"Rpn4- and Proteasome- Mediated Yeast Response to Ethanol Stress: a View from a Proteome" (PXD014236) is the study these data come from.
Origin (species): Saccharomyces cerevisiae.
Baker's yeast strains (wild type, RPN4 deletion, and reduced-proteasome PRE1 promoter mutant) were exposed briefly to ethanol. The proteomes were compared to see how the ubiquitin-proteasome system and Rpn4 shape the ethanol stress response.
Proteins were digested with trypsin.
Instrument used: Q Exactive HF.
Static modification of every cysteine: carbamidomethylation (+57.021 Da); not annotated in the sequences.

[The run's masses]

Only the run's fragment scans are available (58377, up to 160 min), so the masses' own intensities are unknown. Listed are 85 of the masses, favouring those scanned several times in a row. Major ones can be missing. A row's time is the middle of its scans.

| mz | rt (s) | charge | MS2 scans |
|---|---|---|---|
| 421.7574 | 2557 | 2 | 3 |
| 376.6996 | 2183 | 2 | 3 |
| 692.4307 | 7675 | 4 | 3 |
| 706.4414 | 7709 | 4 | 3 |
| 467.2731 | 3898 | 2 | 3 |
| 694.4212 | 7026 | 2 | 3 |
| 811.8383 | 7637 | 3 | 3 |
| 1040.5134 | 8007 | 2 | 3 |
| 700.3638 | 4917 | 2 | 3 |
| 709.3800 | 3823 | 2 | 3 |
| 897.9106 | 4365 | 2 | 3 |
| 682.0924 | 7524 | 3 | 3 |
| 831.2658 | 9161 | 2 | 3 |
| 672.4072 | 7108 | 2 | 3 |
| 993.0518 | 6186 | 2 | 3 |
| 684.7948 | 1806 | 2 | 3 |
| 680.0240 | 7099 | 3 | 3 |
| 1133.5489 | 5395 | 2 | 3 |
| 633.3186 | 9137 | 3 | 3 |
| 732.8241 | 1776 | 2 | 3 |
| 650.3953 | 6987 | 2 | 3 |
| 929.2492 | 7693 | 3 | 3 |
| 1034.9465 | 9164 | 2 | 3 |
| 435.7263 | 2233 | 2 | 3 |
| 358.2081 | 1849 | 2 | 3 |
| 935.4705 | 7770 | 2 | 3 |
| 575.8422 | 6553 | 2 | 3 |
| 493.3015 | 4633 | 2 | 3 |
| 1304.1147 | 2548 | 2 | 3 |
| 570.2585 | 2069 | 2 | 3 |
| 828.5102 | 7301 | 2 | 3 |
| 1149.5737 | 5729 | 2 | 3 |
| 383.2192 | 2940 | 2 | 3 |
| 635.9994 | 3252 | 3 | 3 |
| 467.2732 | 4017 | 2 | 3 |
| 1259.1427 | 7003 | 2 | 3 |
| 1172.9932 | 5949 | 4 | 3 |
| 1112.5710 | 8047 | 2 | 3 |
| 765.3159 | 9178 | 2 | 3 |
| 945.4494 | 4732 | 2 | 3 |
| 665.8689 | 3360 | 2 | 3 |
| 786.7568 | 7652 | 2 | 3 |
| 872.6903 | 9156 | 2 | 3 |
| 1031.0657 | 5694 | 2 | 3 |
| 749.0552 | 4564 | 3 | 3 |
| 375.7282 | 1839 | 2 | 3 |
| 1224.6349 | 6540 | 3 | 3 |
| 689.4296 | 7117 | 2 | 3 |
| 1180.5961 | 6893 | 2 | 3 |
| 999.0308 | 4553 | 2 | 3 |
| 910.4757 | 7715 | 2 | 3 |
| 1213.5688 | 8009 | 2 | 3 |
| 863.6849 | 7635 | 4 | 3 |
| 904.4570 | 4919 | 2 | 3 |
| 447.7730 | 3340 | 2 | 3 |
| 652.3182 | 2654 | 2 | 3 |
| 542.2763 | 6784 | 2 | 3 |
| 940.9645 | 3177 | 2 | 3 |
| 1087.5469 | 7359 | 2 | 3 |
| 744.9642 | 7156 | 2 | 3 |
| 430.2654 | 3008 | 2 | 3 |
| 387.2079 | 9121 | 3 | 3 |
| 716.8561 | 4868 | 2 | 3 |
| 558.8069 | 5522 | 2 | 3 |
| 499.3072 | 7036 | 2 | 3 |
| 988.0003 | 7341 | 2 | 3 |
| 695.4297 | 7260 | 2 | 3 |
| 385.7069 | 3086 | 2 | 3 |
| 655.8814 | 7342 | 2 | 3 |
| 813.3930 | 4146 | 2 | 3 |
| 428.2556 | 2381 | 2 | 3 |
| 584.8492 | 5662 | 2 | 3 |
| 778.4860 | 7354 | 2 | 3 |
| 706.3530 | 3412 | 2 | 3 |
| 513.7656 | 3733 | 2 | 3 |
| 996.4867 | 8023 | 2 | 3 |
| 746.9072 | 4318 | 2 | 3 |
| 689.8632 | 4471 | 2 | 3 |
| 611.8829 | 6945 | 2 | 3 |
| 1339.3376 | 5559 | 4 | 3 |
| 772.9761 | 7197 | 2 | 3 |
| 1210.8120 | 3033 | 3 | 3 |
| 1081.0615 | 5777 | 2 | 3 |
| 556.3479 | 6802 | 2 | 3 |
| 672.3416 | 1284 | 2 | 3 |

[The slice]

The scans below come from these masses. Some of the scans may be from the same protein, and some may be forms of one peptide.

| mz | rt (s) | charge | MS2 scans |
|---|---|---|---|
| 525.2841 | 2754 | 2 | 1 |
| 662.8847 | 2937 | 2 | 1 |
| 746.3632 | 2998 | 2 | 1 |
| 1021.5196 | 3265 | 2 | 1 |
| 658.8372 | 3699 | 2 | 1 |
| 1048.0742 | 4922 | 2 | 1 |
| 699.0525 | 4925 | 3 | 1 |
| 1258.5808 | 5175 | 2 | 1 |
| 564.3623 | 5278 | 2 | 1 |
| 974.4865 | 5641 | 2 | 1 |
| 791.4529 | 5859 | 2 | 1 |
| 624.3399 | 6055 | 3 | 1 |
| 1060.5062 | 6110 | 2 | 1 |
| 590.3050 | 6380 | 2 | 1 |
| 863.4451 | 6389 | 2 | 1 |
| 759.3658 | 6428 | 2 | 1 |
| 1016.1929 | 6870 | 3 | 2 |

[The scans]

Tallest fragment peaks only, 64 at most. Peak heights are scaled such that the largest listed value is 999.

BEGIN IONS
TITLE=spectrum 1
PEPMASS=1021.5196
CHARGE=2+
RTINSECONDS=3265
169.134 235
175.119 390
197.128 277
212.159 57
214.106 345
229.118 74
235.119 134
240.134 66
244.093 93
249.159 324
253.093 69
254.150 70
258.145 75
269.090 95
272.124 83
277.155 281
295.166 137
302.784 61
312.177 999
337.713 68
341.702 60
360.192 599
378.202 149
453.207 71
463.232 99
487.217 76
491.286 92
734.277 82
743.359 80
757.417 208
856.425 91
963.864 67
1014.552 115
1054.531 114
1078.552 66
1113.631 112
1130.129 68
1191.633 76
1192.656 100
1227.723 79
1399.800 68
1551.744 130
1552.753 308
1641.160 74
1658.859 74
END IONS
Suggested sequence: LYTIPTGQNPTGTSIADHR
Certainty: strong, 90%
Other possibilities: n/a
Identified fragments:
175.119: y1
249.159: a2
253.093: internal DH
277.155: b2
312.177: y2
360.192: b3-H2O
378.202: b3
491.286: b4
856.425: y8
1054.531: y10
1551.744: y15

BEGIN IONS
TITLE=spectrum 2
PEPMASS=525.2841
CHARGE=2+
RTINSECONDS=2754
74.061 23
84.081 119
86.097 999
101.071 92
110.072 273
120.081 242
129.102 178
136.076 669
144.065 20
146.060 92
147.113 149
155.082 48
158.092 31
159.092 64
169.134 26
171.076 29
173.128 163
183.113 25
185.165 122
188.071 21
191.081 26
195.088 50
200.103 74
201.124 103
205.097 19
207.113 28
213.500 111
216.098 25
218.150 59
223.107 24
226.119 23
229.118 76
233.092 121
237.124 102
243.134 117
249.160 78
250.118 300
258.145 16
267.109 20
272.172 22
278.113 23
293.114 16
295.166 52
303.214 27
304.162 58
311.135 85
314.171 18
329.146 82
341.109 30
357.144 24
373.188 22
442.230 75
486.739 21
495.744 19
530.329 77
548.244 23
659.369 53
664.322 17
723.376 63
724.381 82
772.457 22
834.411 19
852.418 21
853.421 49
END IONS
Suggested sequence: NYLEAQIAK
Certainty: strong, 95%
Other possibilities: n/a
Identified fragments:
84.081: immonium K-NH3
86.097: immonium L/I
101.071: immonium Q
129.102: y1-H2O
136.076: immonium Y
147.113: y1
200.103: internal AQ
201.124: y2-NH3
218.150: y2
243.134: internal LE
250.118: a2
278.113: b2
311.135: internal EAQ-H2O
314.171: internal LEA
329.146: internal EAQ
373.188: b3-H2O
442.230: internal LEAQ
530.329: y5
659.369: y6
772.457: y7

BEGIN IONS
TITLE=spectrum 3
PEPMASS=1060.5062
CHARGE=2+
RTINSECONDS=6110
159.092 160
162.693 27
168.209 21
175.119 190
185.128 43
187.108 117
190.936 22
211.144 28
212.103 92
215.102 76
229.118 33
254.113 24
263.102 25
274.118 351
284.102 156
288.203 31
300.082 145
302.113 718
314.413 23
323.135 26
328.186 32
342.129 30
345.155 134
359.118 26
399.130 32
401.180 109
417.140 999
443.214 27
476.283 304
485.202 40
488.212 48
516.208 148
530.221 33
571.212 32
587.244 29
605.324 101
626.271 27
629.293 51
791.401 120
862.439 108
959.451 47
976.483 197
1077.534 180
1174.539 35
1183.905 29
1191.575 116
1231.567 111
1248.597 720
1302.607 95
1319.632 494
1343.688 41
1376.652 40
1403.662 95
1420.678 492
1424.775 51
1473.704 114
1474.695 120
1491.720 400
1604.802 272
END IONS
Suggested sequence: DWDVLATAGNTNAWESTLR
Certainty: very strong, 99%
Other possibilities: n/a
Identified fragments:
159.092: immonium W
175.119: y1
185.128: internal LA
187.108: internal DV-CO
215.102: internal DV
274.118: a2
284.102: b2-H2O
288.203: y2
302.113: b2
328.186: internal DVL
399.130: b3-H2O
401.180: internal WDV
417.140: b3
476.283: y4
488.212: a4
516.208: b4
605.324: y5
629.293: b5
791.401: y6
862.439: y7
959.451: y8-NH3
976.483: y8
1077.534: y9
1174.539: y10-NH3
1191.575: y10
1231.567: y11-NH3
1248.597: y11
1302.607: y12-NH3
1319.632: y12
1403.662: y13-NH3
1420.678: y13
1473.704: y14-H2O
1474.695: y14-NH3
1491.720: y14
1604.802: y15

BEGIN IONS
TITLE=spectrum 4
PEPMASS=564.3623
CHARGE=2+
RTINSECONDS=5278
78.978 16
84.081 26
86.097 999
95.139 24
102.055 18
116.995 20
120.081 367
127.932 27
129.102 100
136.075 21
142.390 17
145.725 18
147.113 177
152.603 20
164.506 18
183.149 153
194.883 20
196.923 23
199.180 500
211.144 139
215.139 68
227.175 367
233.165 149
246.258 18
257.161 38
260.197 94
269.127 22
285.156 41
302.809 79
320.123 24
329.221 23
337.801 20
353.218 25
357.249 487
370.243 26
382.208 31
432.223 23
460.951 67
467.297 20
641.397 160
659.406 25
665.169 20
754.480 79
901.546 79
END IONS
Suggested sequence: IIFLGGGLPLK
Certainty: very strong, 99%
Other possibilities: n/a
Identified fragments:
84.081: immonium K-NH3
86.097: immonium L/I
120.081: immonium F
129.102: y1-H2O
147.113: y1
183.149: internal LP-CO
199.180: a2
211.144: internal LP
227.175: b2
260.197: y2
285.156: internal LGGG
357.249: y3
641.397: y7
754.480: y8
901.546: y9

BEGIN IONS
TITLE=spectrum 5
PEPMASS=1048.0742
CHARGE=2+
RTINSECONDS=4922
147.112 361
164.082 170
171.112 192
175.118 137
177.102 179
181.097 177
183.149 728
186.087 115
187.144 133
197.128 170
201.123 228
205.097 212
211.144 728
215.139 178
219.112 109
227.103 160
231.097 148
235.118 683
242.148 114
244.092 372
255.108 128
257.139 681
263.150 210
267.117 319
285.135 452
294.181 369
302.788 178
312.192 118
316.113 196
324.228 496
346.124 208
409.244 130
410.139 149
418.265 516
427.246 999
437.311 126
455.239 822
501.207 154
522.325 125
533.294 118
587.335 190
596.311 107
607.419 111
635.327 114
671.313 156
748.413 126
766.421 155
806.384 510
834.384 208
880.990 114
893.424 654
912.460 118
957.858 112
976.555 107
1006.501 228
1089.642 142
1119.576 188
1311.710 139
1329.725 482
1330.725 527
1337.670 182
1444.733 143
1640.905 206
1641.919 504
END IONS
Suggested sequence: AVFHPTLPIIISGSEDGTLK
Certainty: very strong, 99%
Other possibilities: n/a
Identified fragments:
147.112: y1
171.112: b2
294.181: internal PTL-H2O
312.192: internal PTL
324.228: internal LPI
409.244: internal PTLP
418.265: y4
427.246: a4
437.311: internal LPII
455.239: b4
522.325: internal PTLPI
533.294: y5
635.327: b6-H2O
748.413: b7-H2O
766.421: b7
806.384: y8
893.424: y9
976.555: b9
1006.501: y10
1089.642: b10
1119.576: y11
1311.710: y13-H2O
1329.725: y13
1330.725: y13 isotope
1640.905: y16

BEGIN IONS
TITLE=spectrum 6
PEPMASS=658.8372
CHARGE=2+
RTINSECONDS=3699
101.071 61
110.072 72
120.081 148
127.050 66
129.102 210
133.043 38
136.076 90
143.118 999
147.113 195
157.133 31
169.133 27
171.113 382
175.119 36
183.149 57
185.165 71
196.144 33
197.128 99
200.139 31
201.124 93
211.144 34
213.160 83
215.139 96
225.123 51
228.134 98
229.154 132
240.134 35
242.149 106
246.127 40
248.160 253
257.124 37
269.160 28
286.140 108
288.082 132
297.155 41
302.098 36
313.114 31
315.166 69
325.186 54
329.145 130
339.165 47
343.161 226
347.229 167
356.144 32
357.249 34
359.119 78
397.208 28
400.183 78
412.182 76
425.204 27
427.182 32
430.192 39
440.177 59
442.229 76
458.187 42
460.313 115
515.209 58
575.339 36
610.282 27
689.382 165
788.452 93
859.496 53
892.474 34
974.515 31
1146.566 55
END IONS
Suggested sequence: GLGDDAVNDIVTK
Certainty: very strong, 99%
Other possibilities: n/a
Identified fragments:
129.102: y1-H2O
143.118: a2
147.113: y1
171.113: b2
185.165: internal IV-CO
200.139: a3
201.124: internal VT
213.160: internal IV
228.134: b3
248.160: y2
286.140: internal LGD
288.082: internal GDD
302.098: internal DDA
315.166: a4
329.145: internal VND
343.161: b4
347.229: y3
359.119: internal GDDA
400.183: internal DAVN
430.192: a5
440.177: b5-H2O
442.229: internal VNDI
458.187: b5
460.313: y4
575.339: y5
610.282: b7-H2O
689.382: y6
788.452: y7
859.496: y8
974.515: y9
1146.566: y11

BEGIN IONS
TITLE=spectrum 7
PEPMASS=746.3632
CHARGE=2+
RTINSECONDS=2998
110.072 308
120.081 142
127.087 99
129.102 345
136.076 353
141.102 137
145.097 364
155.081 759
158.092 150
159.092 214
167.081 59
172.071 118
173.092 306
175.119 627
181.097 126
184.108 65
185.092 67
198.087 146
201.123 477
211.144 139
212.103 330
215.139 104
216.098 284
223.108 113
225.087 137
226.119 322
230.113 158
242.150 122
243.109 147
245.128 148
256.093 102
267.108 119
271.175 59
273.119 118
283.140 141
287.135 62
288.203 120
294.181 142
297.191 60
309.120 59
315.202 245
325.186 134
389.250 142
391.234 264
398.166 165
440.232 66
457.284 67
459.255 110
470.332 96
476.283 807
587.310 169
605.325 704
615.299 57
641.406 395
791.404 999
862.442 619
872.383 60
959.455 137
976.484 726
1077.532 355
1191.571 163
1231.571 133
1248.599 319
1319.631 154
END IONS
Against scan 3, the neutral mass is about 628.29 Da lighter. The peaks in common include that scan's y5, y6, y7, y8, y9, y10, y11 and y12.
Suggested sequence: ATAGNTNAWESTLR
Certainty: very strong, 99%
Other possibilities: n/a
Identified fragments:
145.097: a2
155.081: b2-H2O
158.092: y1-NH3
159.092: immonium W
172.071: internal GN
173.092: b2
175.119: y1
198.087: internal NT-H2O
212.103: internal TAG-H2O
215.139: internal TL
216.098: internal NT
226.119: b3-H2O
230.113: internal TAG
243.109: internal AGN
271.175: y2-NH3
273.119: internal GNT
283.140: b4-H2O
287.135: internal TNA
288.203: y2
389.250: y3
398.166: b5-NH3
459.255: y4-NH3
476.283: y4
587.310: y5-H2O
605.325: y5
791.404: y6
862.442: y7
959.455: y8-NH3
976.484: y8
1077.532: y9
1191.571: y10
1231.571: y11-NH3
1248.599: y11
1319.631: y12

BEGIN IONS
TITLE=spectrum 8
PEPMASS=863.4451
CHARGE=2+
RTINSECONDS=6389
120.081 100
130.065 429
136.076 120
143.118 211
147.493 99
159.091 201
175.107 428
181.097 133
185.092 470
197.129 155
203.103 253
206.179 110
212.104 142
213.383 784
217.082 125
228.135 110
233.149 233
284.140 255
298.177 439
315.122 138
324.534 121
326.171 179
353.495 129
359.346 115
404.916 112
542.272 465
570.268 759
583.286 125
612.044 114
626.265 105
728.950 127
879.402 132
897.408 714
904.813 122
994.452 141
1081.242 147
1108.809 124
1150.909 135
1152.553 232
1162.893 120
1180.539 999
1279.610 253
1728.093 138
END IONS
Suggested sequence: GIDFHPTEPWVLTTL
Certainty: strong, 90%
Other possibilities: n/a
Identified fragments:
120.081: immonium F
143.118: a2
159.091: immonium W
233.149: y2
542.272: a5
570.268: b5
879.402: b8-H2O
897.408: b8
994.452: b9
1152.553: a10
1180.539: b10
1279.610: b11

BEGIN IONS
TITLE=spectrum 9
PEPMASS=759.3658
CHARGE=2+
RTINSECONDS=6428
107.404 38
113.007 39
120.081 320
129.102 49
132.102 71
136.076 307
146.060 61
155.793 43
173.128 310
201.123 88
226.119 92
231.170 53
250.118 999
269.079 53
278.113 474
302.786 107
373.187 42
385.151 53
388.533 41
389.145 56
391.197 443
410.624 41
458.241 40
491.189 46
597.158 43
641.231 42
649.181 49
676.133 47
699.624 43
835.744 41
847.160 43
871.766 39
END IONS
Suggested sequence: NYIASGFDNGFTVL
Certainty: weak, 55%
Other possibilities: none of these, weak, 45%
Identified fragments:
120.081: immonium F
132.102: y1
136.076: immonium Y
173.128: internal TV-CO
201.123: internal TV
231.170: y2
250.118: a2
278.113: b2
373.187: b3-H2O
391.197: b3

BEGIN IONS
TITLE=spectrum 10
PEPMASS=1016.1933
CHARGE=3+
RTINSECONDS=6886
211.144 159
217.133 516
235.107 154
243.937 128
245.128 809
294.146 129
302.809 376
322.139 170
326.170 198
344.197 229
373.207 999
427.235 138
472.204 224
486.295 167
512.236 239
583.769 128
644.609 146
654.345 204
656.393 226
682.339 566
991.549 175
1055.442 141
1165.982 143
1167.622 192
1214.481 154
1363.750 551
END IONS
Suggested sequence: SFSSSLASAEAQGVITFPVPIDADGIIPEK
Certainty: weak, 60%
Other possibilities: none of these, weak, 40%
Identified fragments:
235.107: b2
294.146: a3
322.139: b3
326.170: internal PID
344.197: internal FPV
373.207: y3
486.295: y4
512.236: internal PIDAD
656.393: y6
1167.622: y11
1363.750: y13

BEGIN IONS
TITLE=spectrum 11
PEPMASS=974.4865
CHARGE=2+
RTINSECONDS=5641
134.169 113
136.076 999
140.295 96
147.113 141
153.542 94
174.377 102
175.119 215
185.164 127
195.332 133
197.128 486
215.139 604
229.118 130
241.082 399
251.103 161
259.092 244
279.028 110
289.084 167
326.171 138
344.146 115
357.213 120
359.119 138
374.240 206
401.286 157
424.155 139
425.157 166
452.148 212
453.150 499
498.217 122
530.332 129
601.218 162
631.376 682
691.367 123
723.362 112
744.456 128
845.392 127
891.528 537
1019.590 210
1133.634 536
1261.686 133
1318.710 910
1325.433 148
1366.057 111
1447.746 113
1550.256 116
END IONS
Suggested sequence: EIEEEGQNQFITELLR
Certainty: strong, 95%
Other possibilities: n/a
Identified fragments:
175.119: y1
215.139: a2
241.082: internal EE-H2O
259.092: internal EE
401.286: y3
530.332: y4
631.376: y5
744.456: y6
891.528: y7
1019.590: y8
1133.634: y9
1261.686: y10
1318.710: y11
1447.746: y12

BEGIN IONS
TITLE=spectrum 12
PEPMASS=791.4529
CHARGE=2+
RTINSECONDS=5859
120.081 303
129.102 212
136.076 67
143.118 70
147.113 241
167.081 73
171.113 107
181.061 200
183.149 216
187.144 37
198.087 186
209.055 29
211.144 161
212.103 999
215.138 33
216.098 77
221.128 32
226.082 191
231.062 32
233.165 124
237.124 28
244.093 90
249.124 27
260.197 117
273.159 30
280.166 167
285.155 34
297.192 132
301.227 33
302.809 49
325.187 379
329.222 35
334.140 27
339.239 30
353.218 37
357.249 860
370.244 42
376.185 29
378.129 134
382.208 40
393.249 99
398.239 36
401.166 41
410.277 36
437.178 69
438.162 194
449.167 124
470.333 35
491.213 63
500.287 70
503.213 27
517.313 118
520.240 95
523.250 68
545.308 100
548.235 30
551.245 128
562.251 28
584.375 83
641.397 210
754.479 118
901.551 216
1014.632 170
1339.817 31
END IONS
Against scan 4, the neutral mass is about 454.18 Da heavier. Recurring here: scan 4's y1, y2, y3, y7, y8 and y9.
Suggested sequence: QDPNIIFLGGGLPLK
Certainty: very strong, 99%
Other possibilities: n/a
Identified fragments:
120.081: immonium F
129.102: y1-H2O
147.113: y1
216.098: a2
226.082: b2-H2O
244.093: b2
260.197: y2
285.155: internal LGGG
325.187: internal PNI
339.239: y3-H2O
357.249: y3
437.178: b4-H2O
438.162: b4-NH3
470.333: y4
551.245: b5-NH3
584.375: y6
641.397: y7
754.479: y8
901.551: y9
1014.632: y10

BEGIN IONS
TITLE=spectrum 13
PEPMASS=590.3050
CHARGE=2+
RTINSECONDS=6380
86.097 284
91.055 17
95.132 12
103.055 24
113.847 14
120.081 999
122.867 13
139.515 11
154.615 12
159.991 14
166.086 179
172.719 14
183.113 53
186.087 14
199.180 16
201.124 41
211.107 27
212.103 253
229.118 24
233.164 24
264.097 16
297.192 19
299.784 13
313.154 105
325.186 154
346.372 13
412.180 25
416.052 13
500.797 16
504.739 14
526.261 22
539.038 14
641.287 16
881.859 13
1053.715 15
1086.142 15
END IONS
Suggested sequence: EVSNPNIIFF
Certainty: moderate, 65%
Other possibilities: none of these, very weak, 35%
Identified fragments:
86.097: immonium L/I
120.081: immonium F
166.086: y1
201.124: a2
211.107: b2-H2O
212.103: internal NP
229.118: b2
313.154: y2
325.186: internal PNI
412.180: b4-H2O
641.287: b6

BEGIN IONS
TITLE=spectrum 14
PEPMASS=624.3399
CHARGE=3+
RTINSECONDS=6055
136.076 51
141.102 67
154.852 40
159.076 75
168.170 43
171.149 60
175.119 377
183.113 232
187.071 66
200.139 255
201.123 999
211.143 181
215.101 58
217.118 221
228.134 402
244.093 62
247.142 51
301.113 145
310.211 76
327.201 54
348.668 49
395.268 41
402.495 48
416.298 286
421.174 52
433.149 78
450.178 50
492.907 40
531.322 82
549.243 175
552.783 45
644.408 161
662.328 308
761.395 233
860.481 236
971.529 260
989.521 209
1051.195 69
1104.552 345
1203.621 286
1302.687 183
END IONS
Suggested sequence: DLLNLVVDESEIDKLR
Certainty: very strong, 99%
Other possibilities: n/a
Identified fragments:
175.119: y1
200.139: y3-NH3++
201.123: a2
215.101: internal VD
228.134: internal LN
327.201: internal NLV
416.298: y3
531.322: y4
552.783: y9++
644.408: y5
860.481: y7
989.521: y8
1104.552: y9
1203.621: y10
1302.687: y11

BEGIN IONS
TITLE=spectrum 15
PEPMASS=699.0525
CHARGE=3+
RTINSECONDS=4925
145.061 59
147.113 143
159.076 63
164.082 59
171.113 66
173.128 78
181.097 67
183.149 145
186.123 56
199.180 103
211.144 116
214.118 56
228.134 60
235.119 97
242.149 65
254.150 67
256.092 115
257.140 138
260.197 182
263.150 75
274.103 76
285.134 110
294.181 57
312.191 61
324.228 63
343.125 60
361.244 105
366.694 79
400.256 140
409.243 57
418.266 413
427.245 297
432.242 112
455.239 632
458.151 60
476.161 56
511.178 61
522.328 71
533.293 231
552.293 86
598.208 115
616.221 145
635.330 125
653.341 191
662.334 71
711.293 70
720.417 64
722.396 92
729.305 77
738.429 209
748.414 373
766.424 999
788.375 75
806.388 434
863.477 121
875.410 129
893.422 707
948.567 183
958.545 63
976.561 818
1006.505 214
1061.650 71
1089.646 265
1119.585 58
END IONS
Same neutral mass as scan 5, at another charge and at about the same time. Shared peaks include scan 5's b10, y1, y4, y5, y8, y9, y10 and y11.
Suggested sequence: AVFHPTLPIIISGSEDGTLK
Certainty: very strong, 99%
Other possibilities: n/a
Identified fragments:
145.061: internal SG
147.113: y1
159.076: internal GT
171.113: b2
183.149: internal LP-CO
211.144: internal LP
235.119: internal HP
256.092: internal GSE-H2O
257.140: internal FH-CO
260.197: y2
274.103: internal GSE
285.134: internal FH
294.181: internal PTL-H2O
312.191: internal PTL
324.228: internal LPI
361.244: y3
400.256: y4-H2O
409.243: internal PTLP
418.266: y4
427.245: a4
432.242: b8++
455.239: b4
522.328: internal PTLPI
533.293: y5
552.293: b5
635.330: b6-H2O
653.341: b6
662.334: y6
738.429: a7
748.414: b7-H2O
766.424: b7
788.375: y8-H2O
806.388: y8
863.477: b8
875.410: y9-H2O
893.422: y9
948.567: a9
958.545: b9-H2O
976.561: b9
1006.505: y10
1061.650: a10
1089.646: b10
1119.585: y11

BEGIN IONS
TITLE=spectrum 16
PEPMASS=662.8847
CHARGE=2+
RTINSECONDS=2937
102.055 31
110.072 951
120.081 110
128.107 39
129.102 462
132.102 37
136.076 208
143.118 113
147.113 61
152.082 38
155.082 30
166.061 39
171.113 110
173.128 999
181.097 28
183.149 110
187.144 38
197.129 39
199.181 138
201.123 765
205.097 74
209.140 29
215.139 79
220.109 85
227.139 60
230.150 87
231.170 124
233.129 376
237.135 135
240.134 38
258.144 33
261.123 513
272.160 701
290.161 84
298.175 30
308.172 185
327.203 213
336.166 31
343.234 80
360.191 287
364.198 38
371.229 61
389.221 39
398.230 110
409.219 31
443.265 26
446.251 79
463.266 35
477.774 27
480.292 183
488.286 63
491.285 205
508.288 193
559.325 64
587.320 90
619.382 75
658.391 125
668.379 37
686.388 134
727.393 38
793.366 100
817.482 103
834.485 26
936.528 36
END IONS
Suggested sequence: SIAVHPTKPYVL
Certainty: very strong, 99%
Other possibilities: n/a
Identified fragments:
110.072: immonium H
132.102: y1
136.076: immonium Y
143.118: internal AV-CO
171.113: internal AV
173.128: a2
201.123: b2
209.140: internal VH-CO
230.150: internal TK
231.170: y2
233.129: internal PY-CO
237.135: internal VH
261.123: internal PY
272.160: b3
308.172: internal AVH
327.203: internal PTK
336.166: internal HPT
343.234: a4
360.191: internal PYV
371.229: b4
389.221: internal KPY
477.774: y8++
480.292: a5
488.286: internal KPYV
491.285: y4
508.288: b5
587.320: internal PTKPY
619.382: y5
686.388: internal PTKPYV
817.482: y7
834.485: b8
936.528: y8-H2O

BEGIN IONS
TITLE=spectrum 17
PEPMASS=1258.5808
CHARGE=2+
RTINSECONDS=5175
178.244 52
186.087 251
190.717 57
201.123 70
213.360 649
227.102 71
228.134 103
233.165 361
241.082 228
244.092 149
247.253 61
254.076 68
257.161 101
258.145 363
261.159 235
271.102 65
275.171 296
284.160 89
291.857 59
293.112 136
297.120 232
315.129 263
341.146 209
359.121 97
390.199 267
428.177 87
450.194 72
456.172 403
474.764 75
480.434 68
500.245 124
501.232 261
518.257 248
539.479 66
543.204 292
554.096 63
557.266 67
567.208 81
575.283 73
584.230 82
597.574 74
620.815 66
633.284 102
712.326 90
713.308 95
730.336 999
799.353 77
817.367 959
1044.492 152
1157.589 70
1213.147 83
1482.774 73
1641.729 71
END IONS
Suggested sequence: FLEGQEYYEEALNISPDQDQK
Certainty: very strong, 99%
Other possibilities: n/a
Identified fragments:
186.087: internal GQ
201.123: internal IS
228.134: internal LN
233.165: a2
244.092: internal DQ
257.161: y2-H2O
258.145: y2-NH3
261.159: b2
275.171: y2
293.112: internal EY
297.120: internal EGQ-H2O
315.129: internal EGQ
341.146: internal PDQ
359.121: internal DQD
390.199: b3
428.177: internal SPDQ
456.172: internal PDQD
500.245: y4-H2O
501.232: y4-NH3
518.257: y4
557.266: b5-H2O
575.283: b5
584.230: internal QEYY
633.284: y5
712.326: y6-H2O
713.308: y6-NH3
730.336: y6
799.353: y7-H2O
817.367: y7
1044.492: y9
1157.589: y10

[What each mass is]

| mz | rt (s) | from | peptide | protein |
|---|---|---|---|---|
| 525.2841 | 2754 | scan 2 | NYLEAQIAK | LEC1 |
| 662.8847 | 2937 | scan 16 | SIAVHPTKPYVL | SEC27 |
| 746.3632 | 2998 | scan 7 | ATAGNTNAWESTLR | ARO8 |
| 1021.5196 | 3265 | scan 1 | LYTIPTGQNPTGTSIADHR | ARO8 |
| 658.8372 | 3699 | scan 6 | GLGDDAVNDIVTK | SEC27 |
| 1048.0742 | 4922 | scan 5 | AVFHPTLPIIISGSEDGTLK | SEC27 |
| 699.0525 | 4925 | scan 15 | AVFHPTLPIIISGSEDGTLK | SEC27 |
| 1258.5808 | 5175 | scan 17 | FLEGQEYYEEALNISPDQDQK | SEC27 |
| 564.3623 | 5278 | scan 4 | IIFLGGGLPLK | ARO8 |
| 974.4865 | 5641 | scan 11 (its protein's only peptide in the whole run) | EIEEEGQNQFITELLR | RAD5 (rests on one peptide) |
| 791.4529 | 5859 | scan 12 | QDPNIIFLGGGLPLK | ARO8 |
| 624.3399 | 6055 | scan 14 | DLLNLVVDESEIDKLR | LEC1 |
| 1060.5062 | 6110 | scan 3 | DWDVLATAGNTNAWESTLR | ARO8 |
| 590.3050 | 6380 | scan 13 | EVSNPNIIFF (uncertain) | ARO8, if the peptide is right |
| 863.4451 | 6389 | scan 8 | GIDFHPTEPWVLTTL | SEC27 |
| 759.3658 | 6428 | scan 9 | NYIASGFDNGFTVL (uncertain) | SEC27, if the peptide is right |
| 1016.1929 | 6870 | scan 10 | SFSSSLASAEAQGVITFPVPIDADGIIPEK (uncertain) | ARO8, if the peptide is right |

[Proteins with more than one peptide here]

- Scans 1, 3, 4, 7 and 12: 5 peptides of Aromatic/aminoadipate aminotransferase 1 (ARO8, P53090). These scans cover residues 33-47, 132-150 and 212-230 of its 500 residues. Scans 10 and 13 may belong here too.
- Scans 2 and 14: 2 peptides of PX domain-containing protein LEC1 (LEC1, Q06839). These scans cover residues 1039-1054 and 1064-1072 of its 1073 residues.
- Scans 5, 6, 8, 15, 16 and 17: 5 peptides of Coatomer subunit beta' (SEC27, P41811). These scans cover residues 18-32, 102-113, 234-253, 638-658 and 776-788 of its 889 residues. Scan 9 may belong here too.